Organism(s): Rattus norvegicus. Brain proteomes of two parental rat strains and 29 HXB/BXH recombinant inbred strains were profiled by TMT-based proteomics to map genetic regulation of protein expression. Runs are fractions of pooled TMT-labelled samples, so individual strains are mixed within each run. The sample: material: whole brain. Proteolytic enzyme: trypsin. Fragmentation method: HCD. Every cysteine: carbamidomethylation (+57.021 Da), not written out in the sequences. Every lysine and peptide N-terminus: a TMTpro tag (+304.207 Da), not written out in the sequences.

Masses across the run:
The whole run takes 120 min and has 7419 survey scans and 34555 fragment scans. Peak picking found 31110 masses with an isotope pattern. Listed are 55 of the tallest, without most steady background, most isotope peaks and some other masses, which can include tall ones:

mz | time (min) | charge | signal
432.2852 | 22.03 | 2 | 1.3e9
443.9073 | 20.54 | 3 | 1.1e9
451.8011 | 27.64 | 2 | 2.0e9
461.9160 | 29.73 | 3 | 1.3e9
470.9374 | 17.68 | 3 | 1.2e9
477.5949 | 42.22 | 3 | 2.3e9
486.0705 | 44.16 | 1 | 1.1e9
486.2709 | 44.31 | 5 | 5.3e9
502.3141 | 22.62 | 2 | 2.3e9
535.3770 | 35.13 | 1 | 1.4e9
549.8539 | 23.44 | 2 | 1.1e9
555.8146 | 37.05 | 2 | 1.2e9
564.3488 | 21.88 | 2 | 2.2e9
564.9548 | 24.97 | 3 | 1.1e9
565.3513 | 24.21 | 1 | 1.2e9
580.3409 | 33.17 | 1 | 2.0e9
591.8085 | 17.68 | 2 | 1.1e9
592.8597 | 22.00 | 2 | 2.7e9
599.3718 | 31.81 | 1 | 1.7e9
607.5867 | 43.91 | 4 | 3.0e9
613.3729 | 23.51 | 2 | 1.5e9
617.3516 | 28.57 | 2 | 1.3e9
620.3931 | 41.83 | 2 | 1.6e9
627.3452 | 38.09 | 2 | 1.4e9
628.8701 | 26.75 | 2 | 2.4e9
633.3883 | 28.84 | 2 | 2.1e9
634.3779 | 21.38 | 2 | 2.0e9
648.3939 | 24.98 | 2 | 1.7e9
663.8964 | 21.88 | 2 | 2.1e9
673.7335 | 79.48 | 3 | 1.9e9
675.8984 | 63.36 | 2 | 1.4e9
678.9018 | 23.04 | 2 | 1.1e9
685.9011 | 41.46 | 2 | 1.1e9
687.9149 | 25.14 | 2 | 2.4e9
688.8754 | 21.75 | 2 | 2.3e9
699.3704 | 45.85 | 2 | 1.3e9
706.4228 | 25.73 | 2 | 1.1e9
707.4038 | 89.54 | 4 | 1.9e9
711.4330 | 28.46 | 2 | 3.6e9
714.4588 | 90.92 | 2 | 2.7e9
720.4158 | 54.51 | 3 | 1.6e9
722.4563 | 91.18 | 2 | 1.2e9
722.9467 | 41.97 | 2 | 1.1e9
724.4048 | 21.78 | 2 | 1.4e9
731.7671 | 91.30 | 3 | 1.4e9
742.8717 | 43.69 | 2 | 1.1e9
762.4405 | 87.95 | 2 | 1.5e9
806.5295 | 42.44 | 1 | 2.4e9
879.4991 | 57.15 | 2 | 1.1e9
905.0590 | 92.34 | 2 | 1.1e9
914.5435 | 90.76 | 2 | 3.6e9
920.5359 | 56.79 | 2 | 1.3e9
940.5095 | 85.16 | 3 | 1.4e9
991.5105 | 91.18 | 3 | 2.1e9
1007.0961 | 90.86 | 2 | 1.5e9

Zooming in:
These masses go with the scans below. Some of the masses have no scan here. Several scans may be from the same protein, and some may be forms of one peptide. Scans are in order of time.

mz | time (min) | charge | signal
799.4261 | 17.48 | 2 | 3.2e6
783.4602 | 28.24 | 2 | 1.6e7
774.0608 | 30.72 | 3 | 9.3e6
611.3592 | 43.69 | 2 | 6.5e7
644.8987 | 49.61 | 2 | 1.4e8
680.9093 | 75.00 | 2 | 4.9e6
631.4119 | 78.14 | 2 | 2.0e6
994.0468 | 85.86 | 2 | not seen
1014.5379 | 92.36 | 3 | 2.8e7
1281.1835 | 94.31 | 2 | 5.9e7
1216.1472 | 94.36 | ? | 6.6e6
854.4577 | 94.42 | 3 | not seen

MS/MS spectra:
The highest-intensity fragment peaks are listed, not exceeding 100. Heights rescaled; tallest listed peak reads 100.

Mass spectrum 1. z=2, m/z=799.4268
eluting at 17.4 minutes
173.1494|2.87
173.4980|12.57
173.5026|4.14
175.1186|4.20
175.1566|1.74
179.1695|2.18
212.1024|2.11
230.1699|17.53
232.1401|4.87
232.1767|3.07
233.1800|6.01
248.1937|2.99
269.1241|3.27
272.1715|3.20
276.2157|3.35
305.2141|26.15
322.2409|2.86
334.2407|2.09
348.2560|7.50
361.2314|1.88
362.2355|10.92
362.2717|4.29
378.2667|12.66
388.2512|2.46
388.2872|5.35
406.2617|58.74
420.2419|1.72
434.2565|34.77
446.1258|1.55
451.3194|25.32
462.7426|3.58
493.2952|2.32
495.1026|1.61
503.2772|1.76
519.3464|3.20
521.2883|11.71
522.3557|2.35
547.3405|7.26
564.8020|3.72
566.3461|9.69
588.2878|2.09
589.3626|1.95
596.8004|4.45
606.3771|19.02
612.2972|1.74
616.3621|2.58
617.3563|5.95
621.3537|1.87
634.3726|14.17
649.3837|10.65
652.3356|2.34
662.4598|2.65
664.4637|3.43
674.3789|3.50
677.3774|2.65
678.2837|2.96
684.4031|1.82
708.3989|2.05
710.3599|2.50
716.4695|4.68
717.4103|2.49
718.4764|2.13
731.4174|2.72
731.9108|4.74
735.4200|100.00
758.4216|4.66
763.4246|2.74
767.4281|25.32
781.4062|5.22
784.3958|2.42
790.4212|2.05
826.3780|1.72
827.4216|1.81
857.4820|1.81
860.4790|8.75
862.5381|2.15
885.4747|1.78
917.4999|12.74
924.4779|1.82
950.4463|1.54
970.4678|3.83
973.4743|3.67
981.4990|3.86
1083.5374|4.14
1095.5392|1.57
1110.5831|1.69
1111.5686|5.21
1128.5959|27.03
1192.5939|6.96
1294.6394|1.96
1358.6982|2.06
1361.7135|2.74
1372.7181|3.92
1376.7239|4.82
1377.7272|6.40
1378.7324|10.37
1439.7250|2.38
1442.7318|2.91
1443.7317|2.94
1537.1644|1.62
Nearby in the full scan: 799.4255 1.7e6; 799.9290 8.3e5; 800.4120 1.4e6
Likeliest peptide: TPNGPNM[Oxidation]DK
Probability: 99%
Other candidates: none in contention
Protein: Heat shock protein 105 kDa (Hsph1, Q66HA8)
Fragment matches: 451.3194 -> y1, 566.3461 -> y2, 827.4216 -> y4, 924.4779 -> y5, 462.7426 -> y5++, 981.4990 -> y6, 1095.5392 -> y7, 1192.5939 -> y8, 596.8004 -> y8++, 406.2617 -> b1, 617.3563 -> b3, 674.3789 -> b4, 885.4747 -> b6, 649.3837 -> y3-CH4SO, 763.4246 -> y4-CH4SO, 860.4790 -> y5-CH4SO, 917.4999 -> y6-CH4SO, 1128.5959 -> y8-CH4SO, 564.8020 -> y8-CH4SO++, 588.2878 -> y8-NH3++, 1083.5374 -> b8-CH4SO, 378.2667 -> a1, 589.3626 -> a3, 857.4820 -> a6, 767.4281 -> precursor-CH4SO++, 790.4212 -> precursor-H2O++, 269.1241 -> internal PNG, 305.2141 -> tag ion

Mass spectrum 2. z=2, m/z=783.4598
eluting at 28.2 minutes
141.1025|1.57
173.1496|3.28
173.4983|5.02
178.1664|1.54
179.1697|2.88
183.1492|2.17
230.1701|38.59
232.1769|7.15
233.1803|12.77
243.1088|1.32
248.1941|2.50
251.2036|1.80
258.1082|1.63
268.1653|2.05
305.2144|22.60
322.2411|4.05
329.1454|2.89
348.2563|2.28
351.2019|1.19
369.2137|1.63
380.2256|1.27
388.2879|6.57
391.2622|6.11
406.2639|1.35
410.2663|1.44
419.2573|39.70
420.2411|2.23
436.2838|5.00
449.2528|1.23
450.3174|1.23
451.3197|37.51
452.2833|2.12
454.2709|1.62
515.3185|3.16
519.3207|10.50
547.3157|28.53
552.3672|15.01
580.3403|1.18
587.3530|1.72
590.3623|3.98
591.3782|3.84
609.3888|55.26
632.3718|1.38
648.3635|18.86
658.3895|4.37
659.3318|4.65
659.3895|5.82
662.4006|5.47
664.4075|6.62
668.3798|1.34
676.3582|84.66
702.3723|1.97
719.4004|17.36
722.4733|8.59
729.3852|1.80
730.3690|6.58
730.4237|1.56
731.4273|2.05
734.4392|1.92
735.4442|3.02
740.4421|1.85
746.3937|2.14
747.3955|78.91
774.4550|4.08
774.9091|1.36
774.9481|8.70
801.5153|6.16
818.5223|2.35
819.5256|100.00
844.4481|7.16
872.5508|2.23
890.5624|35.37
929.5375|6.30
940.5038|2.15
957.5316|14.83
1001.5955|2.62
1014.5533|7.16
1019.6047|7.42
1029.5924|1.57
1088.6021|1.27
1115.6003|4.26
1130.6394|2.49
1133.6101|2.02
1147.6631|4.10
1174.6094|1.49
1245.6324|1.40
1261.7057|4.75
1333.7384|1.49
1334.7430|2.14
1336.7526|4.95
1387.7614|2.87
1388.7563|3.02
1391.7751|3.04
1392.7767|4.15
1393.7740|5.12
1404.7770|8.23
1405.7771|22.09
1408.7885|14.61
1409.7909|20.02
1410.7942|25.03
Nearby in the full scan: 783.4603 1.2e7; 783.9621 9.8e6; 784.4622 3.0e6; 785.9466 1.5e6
Likeliest peptide: NQEAPLGTK
Probability: 99%
Other candidates: none in contention
Protein: SPATS2-like protein (Spats2l, Q5U2T3)
Fragment matches: 451.3197 -> y1, 552.3672 -> y2, 609.3888 -> y3, 722.4733 -> y4, 819.5256 -> y5, 410.2663 -> y5++, 890.5624 -> y6, 1019.6047 -> y7, 1147.6631 -> y8, 419.2573 -> b1, 547.3157 -> b2, 676.3582 -> b3, 747.3955 -> b4, 844.4481 -> b5, 957.5316 -> b6, 1014.5533 -> b7, 1115.6003 -> b8, 591.3782 -> y3-H2O, 801.5153 -> y5-H2O, 872.5508 -> y6-H2O, 1001.5955 -> y7-H2O, 1130.6394 -> y8-NH3, 659.3318 -> b3-NH3, 729.3852 -> b4-H2O, 730.3690 -> b4-NH3, 940.5038 -> b6-NH3, 391.2622 -> a1, 519.3207 -> a2, 648.3635 -> a3, 719.4004 -> a4, 929.5375 -> a6, 774.4550 -> precursor-H2O++, 774.9481 -> precursor-NH3++, 258.1082 -> internal QE, 268.1653 -> internal PLG, 329.1454 -> internal QEA, 369.2137 -> internal PLGT, 305.2144 -> tag ion

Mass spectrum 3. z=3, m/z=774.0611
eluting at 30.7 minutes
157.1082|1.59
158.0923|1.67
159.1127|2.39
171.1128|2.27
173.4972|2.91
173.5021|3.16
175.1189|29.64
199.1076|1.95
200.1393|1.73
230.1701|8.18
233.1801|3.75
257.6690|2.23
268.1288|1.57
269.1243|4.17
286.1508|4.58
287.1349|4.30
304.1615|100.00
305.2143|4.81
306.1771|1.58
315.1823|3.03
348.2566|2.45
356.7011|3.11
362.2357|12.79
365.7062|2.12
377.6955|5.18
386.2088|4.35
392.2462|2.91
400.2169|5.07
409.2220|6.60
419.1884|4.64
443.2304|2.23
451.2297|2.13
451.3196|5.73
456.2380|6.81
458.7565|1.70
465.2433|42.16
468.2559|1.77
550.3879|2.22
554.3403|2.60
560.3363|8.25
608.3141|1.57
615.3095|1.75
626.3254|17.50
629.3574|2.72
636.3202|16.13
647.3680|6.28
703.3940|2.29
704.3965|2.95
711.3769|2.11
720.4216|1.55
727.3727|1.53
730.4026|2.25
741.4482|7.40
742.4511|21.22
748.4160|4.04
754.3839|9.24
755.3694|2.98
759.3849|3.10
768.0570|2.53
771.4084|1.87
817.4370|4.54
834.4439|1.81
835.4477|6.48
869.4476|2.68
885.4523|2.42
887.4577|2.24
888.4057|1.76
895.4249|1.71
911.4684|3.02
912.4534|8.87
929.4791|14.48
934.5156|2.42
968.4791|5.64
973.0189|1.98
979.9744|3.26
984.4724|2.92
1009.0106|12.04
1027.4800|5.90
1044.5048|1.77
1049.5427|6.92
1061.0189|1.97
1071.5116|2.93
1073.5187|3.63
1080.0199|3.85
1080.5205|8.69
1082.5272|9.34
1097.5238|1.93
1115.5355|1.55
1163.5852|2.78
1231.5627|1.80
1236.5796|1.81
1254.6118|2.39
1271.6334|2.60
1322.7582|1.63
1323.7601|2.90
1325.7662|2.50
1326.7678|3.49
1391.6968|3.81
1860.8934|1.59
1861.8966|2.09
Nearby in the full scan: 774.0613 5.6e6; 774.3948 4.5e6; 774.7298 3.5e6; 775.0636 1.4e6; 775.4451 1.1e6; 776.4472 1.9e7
Likeliest peptide: GPTSTSVDNIDGTPVRDER
Probability: 99%
Other candidates: none in contention
Protein: Regulation of nuclear pre-mRNA domain containing 2 (Rprd2, A0A0G2JTD1)
Fragment matches: 175.1189 -> y1, 304.1615 -> y2, 419.1884 -> y3, 771.4084 -> y6, 386.2088 -> y6++, 929.4791 -> y8, 465.2433 -> y8++, 1044.5048 -> y9, 1271.6334 -> y11, 636.3202 -> y11++, 1861.8966 -> y17, 979.9744 -> y18++, 362.2357 -> b1, 560.3363 -> b3, 647.3680 -> b4, 748.4160 -> b5, 835.4477 -> b6, 934.5156 -> b7, 1049.5427 -> b8, 1163.5852 -> b9, 1391.6968 -> b11, 1009.0106 -> b17++, 157.1082 -> y1-H2O, 158.0923 -> y1-NH3, 286.1508 -> y2-H2O, 287.1349 -> y2-NH3, 754.3839 -> y6-NH3, 377.6955 -> y6-NH3++, 911.4684 -> y8-H2O, 912.4534 -> y8-NH3, 456.2380 -> y8-H2O++, 1027.4800 -> y9-NH3, 1254.6118 -> y11-NH3, 629.3574 -> b4-H2O, 730.4026 -> b5-H2O, 817.4370 -> b6-H2O, 720.4216 -> a5, 768.0570 -> precursor-H2O+++, 171.1128 -> internal PT-CO, 199.1076 -> internal PT, 468.2559 -> internal PVRD, 305.2143 -> tag ion

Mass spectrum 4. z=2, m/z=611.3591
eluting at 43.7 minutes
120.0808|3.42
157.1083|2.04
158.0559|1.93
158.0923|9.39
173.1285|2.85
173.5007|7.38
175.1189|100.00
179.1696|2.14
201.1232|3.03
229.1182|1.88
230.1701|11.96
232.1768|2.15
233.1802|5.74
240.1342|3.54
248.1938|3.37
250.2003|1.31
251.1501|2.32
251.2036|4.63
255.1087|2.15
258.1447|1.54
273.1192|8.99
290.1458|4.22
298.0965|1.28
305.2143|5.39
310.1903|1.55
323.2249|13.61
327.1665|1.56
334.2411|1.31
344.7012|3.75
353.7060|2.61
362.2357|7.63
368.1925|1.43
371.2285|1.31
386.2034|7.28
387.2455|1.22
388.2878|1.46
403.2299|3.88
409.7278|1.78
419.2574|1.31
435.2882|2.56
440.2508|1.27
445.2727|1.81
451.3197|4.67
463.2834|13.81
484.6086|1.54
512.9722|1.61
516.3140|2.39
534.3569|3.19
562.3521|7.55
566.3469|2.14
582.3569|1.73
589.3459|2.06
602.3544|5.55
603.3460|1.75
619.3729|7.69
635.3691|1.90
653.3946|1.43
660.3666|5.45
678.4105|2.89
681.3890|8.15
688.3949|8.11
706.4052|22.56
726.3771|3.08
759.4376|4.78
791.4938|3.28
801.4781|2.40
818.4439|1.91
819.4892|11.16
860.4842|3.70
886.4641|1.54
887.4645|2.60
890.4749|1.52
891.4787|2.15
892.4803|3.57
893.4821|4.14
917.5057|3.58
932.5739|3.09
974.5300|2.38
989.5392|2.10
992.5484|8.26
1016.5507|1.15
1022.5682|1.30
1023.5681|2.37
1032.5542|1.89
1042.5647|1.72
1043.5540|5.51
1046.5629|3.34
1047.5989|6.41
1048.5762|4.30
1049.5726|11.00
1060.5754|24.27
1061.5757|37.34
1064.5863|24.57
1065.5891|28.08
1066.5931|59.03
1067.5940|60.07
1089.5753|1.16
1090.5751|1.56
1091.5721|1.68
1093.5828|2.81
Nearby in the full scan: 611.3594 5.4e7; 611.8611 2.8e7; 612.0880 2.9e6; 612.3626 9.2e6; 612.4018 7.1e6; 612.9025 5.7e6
Likeliest peptide: GTVGSILDR
Probability: 99%
Other candidates: none in contention
Protein: ATP-binding cassette sub-family E member 1 (Abce1, A6IYH8)
Fragment matches: 175.1189 -> y1, 290.1458 -> y2, 403.2299 -> y3, 516.3140 -> y4, 603.3460 -> y5, 660.3666 -> y6, 759.4376 -> y7, 860.4842 -> y8, 362.2357 -> b1, 463.2834 -> b2, 562.3521 -> b3, 619.3729 -> b4, 706.4052 -> b5, 819.4892 -> b6, 932.5739 -> b7, 1047.5989 -> b8, 157.1083 -> y1-H2O, 158.0923 -> y1-NH3, 273.1192 -> y2-NH3, 386.2034 -> y3-NH3, 445.2727 -> b2-H2O, 688.3949 -> b5-H2O, 801.4781 -> b6-H2O, 334.2411 -> a1, 435.2882 -> a2, 534.3569 -> a3, 678.4105 -> a5, 791.4938 -> a6, 602.3544 -> precursor-H2O++, 240.1342 -> internal TVG-H2O, 258.1447 -> internal TVG, 371.2285 -> internal GSIL, 305.2143 -> tag ion

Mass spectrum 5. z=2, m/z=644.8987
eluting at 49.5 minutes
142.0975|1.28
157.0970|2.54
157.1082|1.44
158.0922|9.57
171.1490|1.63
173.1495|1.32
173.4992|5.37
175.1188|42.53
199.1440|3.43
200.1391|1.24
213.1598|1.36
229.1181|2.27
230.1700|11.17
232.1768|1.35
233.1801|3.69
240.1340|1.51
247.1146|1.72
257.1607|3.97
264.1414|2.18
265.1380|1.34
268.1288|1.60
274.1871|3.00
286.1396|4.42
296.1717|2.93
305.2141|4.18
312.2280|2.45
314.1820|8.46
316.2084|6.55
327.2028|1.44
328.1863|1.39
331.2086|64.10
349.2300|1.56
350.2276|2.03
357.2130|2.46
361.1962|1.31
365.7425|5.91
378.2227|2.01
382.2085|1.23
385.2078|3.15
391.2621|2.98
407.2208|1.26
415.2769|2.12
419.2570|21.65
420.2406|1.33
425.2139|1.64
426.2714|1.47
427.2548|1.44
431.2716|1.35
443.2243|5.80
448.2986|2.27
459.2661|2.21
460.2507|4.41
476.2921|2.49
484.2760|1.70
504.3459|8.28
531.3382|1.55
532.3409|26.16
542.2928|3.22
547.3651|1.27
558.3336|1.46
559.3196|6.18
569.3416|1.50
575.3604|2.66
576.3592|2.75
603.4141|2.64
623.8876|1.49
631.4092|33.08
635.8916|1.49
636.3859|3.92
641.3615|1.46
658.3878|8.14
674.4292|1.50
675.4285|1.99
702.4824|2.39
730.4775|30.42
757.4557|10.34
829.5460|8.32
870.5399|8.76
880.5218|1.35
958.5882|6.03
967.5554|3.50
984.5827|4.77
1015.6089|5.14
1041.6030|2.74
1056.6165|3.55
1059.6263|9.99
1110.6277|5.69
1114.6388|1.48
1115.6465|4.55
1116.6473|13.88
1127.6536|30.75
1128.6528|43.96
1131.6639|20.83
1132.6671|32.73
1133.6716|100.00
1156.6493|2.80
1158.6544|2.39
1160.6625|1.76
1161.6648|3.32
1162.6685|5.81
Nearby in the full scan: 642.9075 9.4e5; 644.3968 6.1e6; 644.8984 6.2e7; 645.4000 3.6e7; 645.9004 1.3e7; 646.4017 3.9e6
Likeliest peptide: NIVVVEGVR
Probability: 99%
Other candidates: none in contention
Protein: Trifunctional enzyme subunit beta, mitochondrial (Hadhb, Q60587)
Fragment matches: 175.1188 -> y1, 274.1871 -> y2, 331.2086 -> y3, 460.2507 -> y4, 559.3196 -> y5, 658.3878 -> y6, 757.4557 -> y7, 870.5399 -> y8, 419.2570 -> b1, 532.3409 -> b2, 631.4092 -> b3, 730.4775 -> b4, 829.5460 -> b5, 958.5882 -> b6, 1015.6089 -> b7, 157.1082 -> y1-H2O, 158.0922 -> y1-NH3, 257.1607 -> y2-NH3, 314.1820 -> y3-NH3, 443.2243 -> y4-NH3, 542.2928 -> y5-NH3, 641.3615 -> y6-NH3, 391.2621 -> a1, 504.3459 -> a2, 603.4141 -> a3, 702.4824 -> a4, 635.8916 -> precursor-H2O++, 636.3859 -> precursor-NH3++, 157.0970 -> internal GV, 171.1490 -> internal VV-CO, 199.1440 -> internal VV, 213.1598 -> internal IV, 229.1181 -> internal VE, 268.1288 -> internal VEG-H2O, 286.1396 -> internal VEG, 312.2280 -> internal IVV, 328.1863 -> internal VVE, 385.2078 -> internal VVEG, 427.2548 -> internal VVVE, 305.2141 -> tag ion

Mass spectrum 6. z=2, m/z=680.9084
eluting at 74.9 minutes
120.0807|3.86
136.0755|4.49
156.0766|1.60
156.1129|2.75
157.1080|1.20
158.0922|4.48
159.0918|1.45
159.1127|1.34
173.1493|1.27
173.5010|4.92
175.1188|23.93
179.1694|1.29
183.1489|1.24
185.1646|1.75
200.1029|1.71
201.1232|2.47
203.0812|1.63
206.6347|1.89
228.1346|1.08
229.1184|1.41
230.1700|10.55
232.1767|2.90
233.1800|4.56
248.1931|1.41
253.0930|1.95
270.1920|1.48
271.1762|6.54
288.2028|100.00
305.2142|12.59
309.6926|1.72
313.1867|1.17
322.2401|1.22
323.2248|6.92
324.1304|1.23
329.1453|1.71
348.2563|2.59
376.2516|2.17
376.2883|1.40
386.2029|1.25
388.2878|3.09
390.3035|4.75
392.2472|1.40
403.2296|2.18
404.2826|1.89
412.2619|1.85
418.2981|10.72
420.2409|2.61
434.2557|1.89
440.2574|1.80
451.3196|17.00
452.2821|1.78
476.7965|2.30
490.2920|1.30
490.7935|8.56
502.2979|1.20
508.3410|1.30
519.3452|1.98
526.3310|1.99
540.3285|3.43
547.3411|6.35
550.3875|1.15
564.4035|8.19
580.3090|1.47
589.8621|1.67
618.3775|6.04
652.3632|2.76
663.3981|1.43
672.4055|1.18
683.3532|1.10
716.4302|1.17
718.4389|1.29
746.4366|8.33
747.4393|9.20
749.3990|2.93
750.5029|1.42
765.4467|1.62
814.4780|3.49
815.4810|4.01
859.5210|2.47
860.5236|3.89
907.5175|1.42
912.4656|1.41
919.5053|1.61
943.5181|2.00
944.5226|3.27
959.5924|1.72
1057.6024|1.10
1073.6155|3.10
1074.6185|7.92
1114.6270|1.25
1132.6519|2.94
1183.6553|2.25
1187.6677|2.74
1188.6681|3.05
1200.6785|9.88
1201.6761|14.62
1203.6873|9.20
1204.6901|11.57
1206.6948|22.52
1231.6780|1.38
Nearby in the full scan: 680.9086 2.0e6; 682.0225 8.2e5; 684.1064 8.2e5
Likeliest peptide: LEAQLVDLR
Probability: 99%
Other candidates: none in contention
Protein: Golgi-associated PDZ and coiled-coil motif-containing protein (Gopc, A0A8I5ZTW6)
Fragment matches: 175.1188 -> y1, 288.2028 -> y2, 403.2296 -> y3, 502.2979 -> y4, 814.4780 -> y7, 943.5181 -> y8, 418.2981 -> b1, 547.3411 -> b2, 618.3775 -> b3, 746.4366 -> b4, 859.5210 -> b5, 1073.6155 -> b7, 157.1080 -> y1-H2O, 158.0922 -> y1-NH3, 270.1920 -> y2-H2O, 271.1762 -> y2-NH3, 386.2029 -> y3-NH3, 390.3035 -> a1, 519.3452 -> a2, 718.4389 -> a4, 313.1867 -> internal AQL, 329.1453 -> internal EAQ, 305.2142 -> tag ion

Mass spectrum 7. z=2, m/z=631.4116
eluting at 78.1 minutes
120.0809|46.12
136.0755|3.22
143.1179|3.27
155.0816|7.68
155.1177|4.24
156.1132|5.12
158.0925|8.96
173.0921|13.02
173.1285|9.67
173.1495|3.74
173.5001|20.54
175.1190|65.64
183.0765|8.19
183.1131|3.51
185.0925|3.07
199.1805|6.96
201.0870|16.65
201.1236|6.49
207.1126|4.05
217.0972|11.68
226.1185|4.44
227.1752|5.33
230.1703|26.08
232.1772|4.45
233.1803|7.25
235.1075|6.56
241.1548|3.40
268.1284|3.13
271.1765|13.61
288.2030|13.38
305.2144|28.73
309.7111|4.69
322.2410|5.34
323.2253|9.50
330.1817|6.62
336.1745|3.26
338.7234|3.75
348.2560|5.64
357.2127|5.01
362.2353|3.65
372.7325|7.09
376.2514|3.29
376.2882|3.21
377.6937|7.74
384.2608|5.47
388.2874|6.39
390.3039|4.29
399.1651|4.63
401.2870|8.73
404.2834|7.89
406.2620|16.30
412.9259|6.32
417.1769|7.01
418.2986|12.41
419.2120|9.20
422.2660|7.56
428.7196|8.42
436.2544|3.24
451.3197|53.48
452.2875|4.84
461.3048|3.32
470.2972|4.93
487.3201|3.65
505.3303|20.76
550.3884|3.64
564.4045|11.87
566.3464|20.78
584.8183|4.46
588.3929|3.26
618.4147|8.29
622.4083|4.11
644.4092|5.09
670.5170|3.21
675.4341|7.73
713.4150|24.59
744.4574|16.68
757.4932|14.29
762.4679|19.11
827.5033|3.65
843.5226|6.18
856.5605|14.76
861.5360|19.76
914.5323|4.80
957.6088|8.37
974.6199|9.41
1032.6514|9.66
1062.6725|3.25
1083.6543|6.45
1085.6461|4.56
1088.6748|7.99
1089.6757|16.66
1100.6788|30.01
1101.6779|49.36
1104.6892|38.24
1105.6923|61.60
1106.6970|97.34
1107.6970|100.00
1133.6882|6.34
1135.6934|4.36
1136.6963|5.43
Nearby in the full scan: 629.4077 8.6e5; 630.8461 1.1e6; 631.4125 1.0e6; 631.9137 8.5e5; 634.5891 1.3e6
Likeliest peptide: TVIGSVLLR
Probability: 99%
Other candidates: none in contention
Protein: AP-3 complex subunit beta (Ap3b1, A0ABK0LIE5)
Fragment matches: 175.1190 -> y1, 288.2030 -> y2, 401.2870 -> y3, 644.4092 -> y6, 757.4932 -> y7, 856.5605 -> y8, 406.2620 -> b1, 505.3303 -> b2, 618.4147 -> b3, 675.4341 -> b4, 762.4679 -> b5, 861.5360 -> b6, 974.6199 -> b7, 158.0925 -> y1-NH3, 271.1765 -> y2-NH3, 384.2608 -> y3-NH3, 487.3201 -> b2-H2O, 744.4574 -> b5-H2O, 843.5226 -> b6-H2O, 622.4083 -> precursor-H2O++, 357.2127 -> internal VIGS, 305.2144 -> tag ion

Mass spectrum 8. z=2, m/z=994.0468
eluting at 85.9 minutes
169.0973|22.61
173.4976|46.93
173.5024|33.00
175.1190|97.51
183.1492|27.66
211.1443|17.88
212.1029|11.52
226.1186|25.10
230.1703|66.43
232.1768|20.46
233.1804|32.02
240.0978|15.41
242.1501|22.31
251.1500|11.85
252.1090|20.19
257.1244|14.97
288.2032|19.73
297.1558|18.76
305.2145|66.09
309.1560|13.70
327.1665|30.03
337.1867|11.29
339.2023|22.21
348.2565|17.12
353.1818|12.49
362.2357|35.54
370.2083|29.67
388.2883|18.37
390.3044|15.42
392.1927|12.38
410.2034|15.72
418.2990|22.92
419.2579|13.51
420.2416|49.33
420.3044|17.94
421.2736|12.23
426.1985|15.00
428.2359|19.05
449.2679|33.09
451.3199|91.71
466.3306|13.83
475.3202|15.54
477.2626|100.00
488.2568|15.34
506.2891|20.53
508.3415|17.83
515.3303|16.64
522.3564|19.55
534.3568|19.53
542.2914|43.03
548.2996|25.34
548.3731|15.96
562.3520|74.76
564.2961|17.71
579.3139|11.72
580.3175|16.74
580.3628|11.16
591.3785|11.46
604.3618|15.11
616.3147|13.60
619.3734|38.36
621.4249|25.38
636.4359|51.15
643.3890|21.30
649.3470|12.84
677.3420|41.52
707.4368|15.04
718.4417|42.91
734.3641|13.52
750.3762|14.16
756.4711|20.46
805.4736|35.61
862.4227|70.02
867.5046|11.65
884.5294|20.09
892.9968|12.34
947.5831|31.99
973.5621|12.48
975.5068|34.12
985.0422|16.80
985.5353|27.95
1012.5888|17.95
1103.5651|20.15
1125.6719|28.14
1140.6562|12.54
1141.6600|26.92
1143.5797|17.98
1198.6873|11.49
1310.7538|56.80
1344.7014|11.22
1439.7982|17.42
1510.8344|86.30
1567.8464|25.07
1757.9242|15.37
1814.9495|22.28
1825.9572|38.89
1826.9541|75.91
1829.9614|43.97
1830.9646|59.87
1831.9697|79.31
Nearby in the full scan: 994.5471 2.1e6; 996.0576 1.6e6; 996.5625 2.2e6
Likeliest peptide: GDAEGQLQQLQQVLR
Probability: 99%
Other candidates: none in contention
Protein: Ciliary rootlet coiled-coil, rootletin (Crocc, A0A8I5ZN13)
Fragment matches: 175.1190 -> y1, 288.2032 -> y2, 515.3303 -> y4, 643.3890 -> y5, 756.4711 -> y6, 884.5294 -> y7, 1012.5888 -> y8, 1125.6719 -> y9, 1310.7538 -> y11, 1439.7982 -> y12, 1510.8344 -> y13, 362.2357 -> b1, 477.2626 -> b2, 548.2996 -> b3, 677.3420 -> b4, 734.3641 -> b5, 862.4227 -> b6, 975.5068 -> b7, 1103.5651 -> b8, 1344.7014 -> b10, 867.5046 -> y7-NH3, 449.2679 -> a2, 649.3470 -> a4, 985.0422 -> precursor-H2O++, 985.5353 -> precursor-NH3++, 370.2083 -> internal QLQ, 305.2145 -> tag ion

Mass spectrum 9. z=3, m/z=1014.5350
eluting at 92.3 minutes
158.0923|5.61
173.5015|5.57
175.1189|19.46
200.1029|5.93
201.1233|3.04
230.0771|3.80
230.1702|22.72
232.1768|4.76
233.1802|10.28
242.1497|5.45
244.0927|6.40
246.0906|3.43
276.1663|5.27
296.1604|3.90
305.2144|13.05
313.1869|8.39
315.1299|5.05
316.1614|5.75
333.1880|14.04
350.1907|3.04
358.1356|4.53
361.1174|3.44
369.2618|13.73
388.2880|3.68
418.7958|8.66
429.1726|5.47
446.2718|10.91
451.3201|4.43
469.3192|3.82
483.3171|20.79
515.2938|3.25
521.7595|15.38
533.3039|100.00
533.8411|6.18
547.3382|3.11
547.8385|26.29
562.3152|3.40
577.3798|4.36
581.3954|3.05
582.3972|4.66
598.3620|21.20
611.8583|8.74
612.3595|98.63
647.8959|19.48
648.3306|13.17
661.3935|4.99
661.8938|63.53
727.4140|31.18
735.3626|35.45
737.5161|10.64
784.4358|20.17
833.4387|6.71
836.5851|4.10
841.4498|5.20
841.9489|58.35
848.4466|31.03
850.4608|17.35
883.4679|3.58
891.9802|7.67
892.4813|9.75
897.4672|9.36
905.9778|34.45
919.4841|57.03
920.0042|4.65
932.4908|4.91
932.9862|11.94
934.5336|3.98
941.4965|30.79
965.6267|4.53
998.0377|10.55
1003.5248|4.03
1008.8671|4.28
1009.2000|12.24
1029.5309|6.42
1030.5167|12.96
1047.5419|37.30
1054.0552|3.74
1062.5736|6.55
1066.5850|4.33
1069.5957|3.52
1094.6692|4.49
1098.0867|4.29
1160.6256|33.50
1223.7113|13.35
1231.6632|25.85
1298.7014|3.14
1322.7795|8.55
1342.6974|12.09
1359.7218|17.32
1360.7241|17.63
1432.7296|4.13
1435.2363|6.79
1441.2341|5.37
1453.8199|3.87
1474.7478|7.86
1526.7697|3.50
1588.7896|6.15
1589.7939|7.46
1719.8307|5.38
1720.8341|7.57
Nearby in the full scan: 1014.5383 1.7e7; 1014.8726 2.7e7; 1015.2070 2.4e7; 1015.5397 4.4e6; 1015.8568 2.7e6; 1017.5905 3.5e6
Likeliest peptide: KVEEEVMNDQALQALSDSLGTR
Probability: 99%
Other candidates: none in contention
Protein: Calpastatin (Cast, P27321)
Fragment matches: 175.1189 -> y1, 276.1663 -> y2, 333.1880 -> y3, 446.2718 -> y4, 533.3039 -> y5, 648.3306 -> y6, 735.3626 -> y7, 848.4466 -> y8, 919.4841 -> y9, 1047.5419 -> y10, 1160.6256 -> y11, 1231.6632 -> y12, 1359.7218 -> y13, 1474.7478 -> y14, 1588.7896 -> y15, 1719.8307 -> y16, 737.5161 -> b1, 369.2618 -> b1++, 836.5851 -> b2, 418.7958 -> b2++, 965.6267 -> b3, 483.3171 -> b3++, 1094.6692 -> b4, 547.8385 -> b4++, 1223.7113 -> b5, 612.3595 -> b5++, 1322.7795 -> b6, 661.8938 -> b6++, 1453.8199 -> b7, 727.4140 -> b7++, 784.4358 -> b8++, 841.9489 -> b9++, 905.9778 -> b10++, 941.4965 -> b11++, 998.0377 -> b12++, 158.0923 -> y1-NH3, 316.1614 -> y3-NH3, 515.2938 -> y5-H2O, 1029.5309 -> y10-H2O, 1030.5167 -> y10-NH3, 1342.6974 -> y13-NH3, 833.4387 -> b9-NH3++, 897.4672 -> b10-NH3++, 932.4908 -> b11-H2O++, 932.9862 -> b11-NH3++, 1008.8671 -> precursor-NH3+++, 200.1029 -> internal QA, 201.1233 -> internal LS, 230.0771 -> internal ND, 242.1497 -> internal LQ, 244.0927 -> internal DQ, 246.0906 -> internal MN, 313.1869 -> internal QAL, 315.1299 -> internal DQA, 358.1356 -> internal NDQ, 361.1174 -> internal MND, 429.1726 -> internal NDQA, 305.2144 -> tag ion, 1009.2000 -> precursor-NH3+++ iso1, 1360.7241 -> y13 iso1, 1589.7939 -> y15 iso1, 1720.8341 -> y16 iso1

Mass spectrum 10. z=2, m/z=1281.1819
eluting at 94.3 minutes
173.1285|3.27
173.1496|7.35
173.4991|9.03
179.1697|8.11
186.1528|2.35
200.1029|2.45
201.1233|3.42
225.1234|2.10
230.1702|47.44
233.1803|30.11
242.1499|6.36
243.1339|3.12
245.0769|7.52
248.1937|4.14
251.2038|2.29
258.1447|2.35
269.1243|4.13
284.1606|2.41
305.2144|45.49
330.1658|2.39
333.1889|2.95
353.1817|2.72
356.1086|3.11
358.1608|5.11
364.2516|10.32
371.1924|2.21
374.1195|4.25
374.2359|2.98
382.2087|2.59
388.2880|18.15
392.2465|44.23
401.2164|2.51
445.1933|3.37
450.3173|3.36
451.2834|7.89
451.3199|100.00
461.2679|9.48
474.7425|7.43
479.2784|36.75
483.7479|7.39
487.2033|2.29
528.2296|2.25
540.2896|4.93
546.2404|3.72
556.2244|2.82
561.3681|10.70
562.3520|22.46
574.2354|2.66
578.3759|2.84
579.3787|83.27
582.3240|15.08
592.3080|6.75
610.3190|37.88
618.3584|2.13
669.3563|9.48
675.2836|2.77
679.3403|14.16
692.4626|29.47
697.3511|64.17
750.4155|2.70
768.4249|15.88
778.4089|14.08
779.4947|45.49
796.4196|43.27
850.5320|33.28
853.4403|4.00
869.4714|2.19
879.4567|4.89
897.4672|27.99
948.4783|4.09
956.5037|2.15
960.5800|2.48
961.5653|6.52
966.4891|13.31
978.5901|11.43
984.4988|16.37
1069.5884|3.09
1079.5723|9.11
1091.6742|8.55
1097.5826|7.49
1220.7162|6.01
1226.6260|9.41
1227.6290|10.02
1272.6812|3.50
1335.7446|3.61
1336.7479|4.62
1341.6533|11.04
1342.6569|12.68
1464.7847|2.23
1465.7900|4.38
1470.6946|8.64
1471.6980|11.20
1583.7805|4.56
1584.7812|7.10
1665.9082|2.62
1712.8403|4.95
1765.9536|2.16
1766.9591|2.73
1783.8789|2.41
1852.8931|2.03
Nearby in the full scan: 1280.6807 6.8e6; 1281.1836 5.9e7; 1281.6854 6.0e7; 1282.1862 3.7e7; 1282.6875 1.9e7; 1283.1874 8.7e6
Likeliest peptide: SSMSVTSLEDELQASIQK
Probability: 99%
Other candidates: none in contention
Protein: Sidoreflexin (Sfxn1, A0A8I6AC07)
Fragment matches: 451.3199 -> y1, 579.3787 -> y2, 692.4626 -> y3, 779.4947 -> y4, 850.5320 -> y5, 978.5901 -> y6, 1091.6742 -> y7, 1220.7162 -> y8, 1335.7446 -> y9, 1464.7847 -> y10, 1765.9536 -> y13, 392.2465 -> b1, 479.2784 -> b2, 610.3190 -> b3, 697.3511 -> b4, 796.4196 -> b5, 897.4672 -> b6, 984.4988 -> b7, 1097.5826 -> b8, 1226.6260 -> b9, 1341.6533 -> b10, 1470.6946 -> b11, 1583.7805 -> b12, 561.3681 -> y2-H2O, 562.3520 -> y2-NH3, 960.5800 -> y6-H2O, 961.5653 -> y6-NH3, 461.2679 -> b2-H2O, 592.3080 -> b3-H2O, 679.3403 -> b4-H2O, 778.4089 -> b5-H2O, 879.4567 -> b6-H2O, 966.4891 -> b7-H2O, 1079.5723 -> b8-H2O, 1852.8931 -> b15-NH3, 364.2516 -> a1, 451.2834 -> a2, 582.3240 -> a3, 669.3563 -> a4, 768.4249 -> a5, 869.4714 -> a6, 956.5037 -> a7, 1069.5884 -> a8, 1272.6812 -> precursor-NH3++, 173.1285 -> internal VT-CO, 200.1029 -> internal QA, 201.1233 -> internal VT, 225.1234 -> internal LE-H2O, 242.1499 -> internal LQ, 243.1339 -> internal LE, 245.0769 -> internal ED, 330.1658 -> internal SLE, 353.1817 -> internal ELQ-H2O, 356.1086 -> internal EDE-H2O, 358.1608 -> internal LED, 371.1924 -> internal ELQ, 374.1195 -> internal EDE, 445.1933 -> internal SLED, 487.2033 -> internal LEDE, 305.2144 -> tag ion, 1227.6290 -> b9 iso1, 1336.7479 -> y9 iso1, 1342.6569 -> b10 iso1, 1471.6980 -> b11 iso1, 1584.7812 -> b12 iso1, 1766.9591 -> y13 iso1

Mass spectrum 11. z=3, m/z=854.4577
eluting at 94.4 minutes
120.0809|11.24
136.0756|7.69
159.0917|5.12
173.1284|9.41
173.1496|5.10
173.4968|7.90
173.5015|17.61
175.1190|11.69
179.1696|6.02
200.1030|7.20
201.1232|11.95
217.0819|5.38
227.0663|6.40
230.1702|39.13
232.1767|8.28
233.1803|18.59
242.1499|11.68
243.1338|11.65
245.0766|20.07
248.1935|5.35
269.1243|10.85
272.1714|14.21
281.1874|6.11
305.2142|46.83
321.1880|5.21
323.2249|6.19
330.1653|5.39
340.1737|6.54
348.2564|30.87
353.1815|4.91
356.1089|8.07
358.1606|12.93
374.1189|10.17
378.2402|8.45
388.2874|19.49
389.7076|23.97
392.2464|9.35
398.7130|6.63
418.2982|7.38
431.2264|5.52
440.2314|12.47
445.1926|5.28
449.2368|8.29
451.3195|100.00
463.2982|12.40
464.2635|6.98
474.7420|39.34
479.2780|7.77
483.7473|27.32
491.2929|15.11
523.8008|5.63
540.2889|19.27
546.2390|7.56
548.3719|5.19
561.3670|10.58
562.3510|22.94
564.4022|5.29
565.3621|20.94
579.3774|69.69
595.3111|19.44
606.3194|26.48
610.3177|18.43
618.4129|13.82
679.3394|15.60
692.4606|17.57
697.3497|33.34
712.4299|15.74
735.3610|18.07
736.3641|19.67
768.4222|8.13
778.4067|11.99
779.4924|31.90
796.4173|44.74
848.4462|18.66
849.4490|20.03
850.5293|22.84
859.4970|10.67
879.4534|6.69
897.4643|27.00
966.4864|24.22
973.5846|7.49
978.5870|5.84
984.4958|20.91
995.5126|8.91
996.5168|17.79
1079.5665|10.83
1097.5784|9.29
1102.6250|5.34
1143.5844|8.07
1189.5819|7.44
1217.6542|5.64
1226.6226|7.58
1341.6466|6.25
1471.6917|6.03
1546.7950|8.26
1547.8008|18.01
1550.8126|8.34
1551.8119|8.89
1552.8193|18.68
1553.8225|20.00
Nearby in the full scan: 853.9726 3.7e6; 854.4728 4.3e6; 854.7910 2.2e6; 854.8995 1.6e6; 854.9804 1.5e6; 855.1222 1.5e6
The same neutral mass as scan 10, in a different charge state and at about the same time. The peaks in common include scan 10's b9, b10, y1, y2, y3, y4, y5 and y6.
Likeliest peptide: SSMSVTSLEDELQASIQK
Probability: 99%
Other candidates: none in contention
Protein: Sidoreflexin (Sfxn1, A0A8I6AC07)
Fragment matches: 451.3195 -> y1, 579.3774 -> y2, 692.4606 -> y3, 779.4924 -> y4, 850.5293 -> y5, 978.5870 -> y6, 392.2464 -> b1, 479.2780 -> b2, 610.3177 -> b3, 697.3497 -> b4, 796.4173 -> b5, 897.4643 -> b6, 984.4958 -> b7, 1097.5784 -> b8, 1226.6226 -> b9, 1341.6466 -> b10, 561.3670 -> y2-H2O, 562.3510 -> y2-NH3, 679.3394 -> b4-H2O, 778.4067 -> b5-H2O, 879.4534 -> b6-H2O, 966.4864 -> b7-H2O, 1079.5665 -> b8-H2O, 768.4222 -> a5, 848.4462 -> precursor-H2O+++, 330.1653 -> internal SLE, 356.1089 -> internal EDE-H2O, 358.1606 -> internal LED, 374.1189 -> internal EDE, 445.1926 -> internal SLED, 305.2142 -> tag ion

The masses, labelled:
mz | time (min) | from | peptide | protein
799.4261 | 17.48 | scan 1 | TPNGPNM[Oxidation]DK | Hsph1
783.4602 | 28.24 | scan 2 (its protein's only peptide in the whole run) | NQEAPLGTK | Spats2l (rests on one peptide)
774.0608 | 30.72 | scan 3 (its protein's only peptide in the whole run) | GPTSTSVDNIDGTPVRDER | Rprd2 (rests on one peptide)
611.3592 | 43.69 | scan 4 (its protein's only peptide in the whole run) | GTVGSILDR | Abce1 (rests on one peptide)
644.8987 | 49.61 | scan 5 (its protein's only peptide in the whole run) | NIVVVEGVR | Hadhb (rests on one peptide)
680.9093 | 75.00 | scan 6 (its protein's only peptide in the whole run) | LEAQLVDLR | Gopc (rests on one peptide)
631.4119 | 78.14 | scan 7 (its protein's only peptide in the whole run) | TVIGSVLLR | Ap3b1 (rests on one peptide)
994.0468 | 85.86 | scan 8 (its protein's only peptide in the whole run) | GDAEGQLQQLQQVLR | Crocc (rests on one peptide)
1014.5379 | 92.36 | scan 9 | KVEEEVMNDQALQALSDSLGTR | Cast
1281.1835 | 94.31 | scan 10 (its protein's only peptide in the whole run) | SSMSVTSLEDELQASIQK | Sfxn1 (rests on one peptide)
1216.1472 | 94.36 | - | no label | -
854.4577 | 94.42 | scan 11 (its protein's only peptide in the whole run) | SSMSVTSLEDELQASIQK | Sfxn1 (rests on one peptide)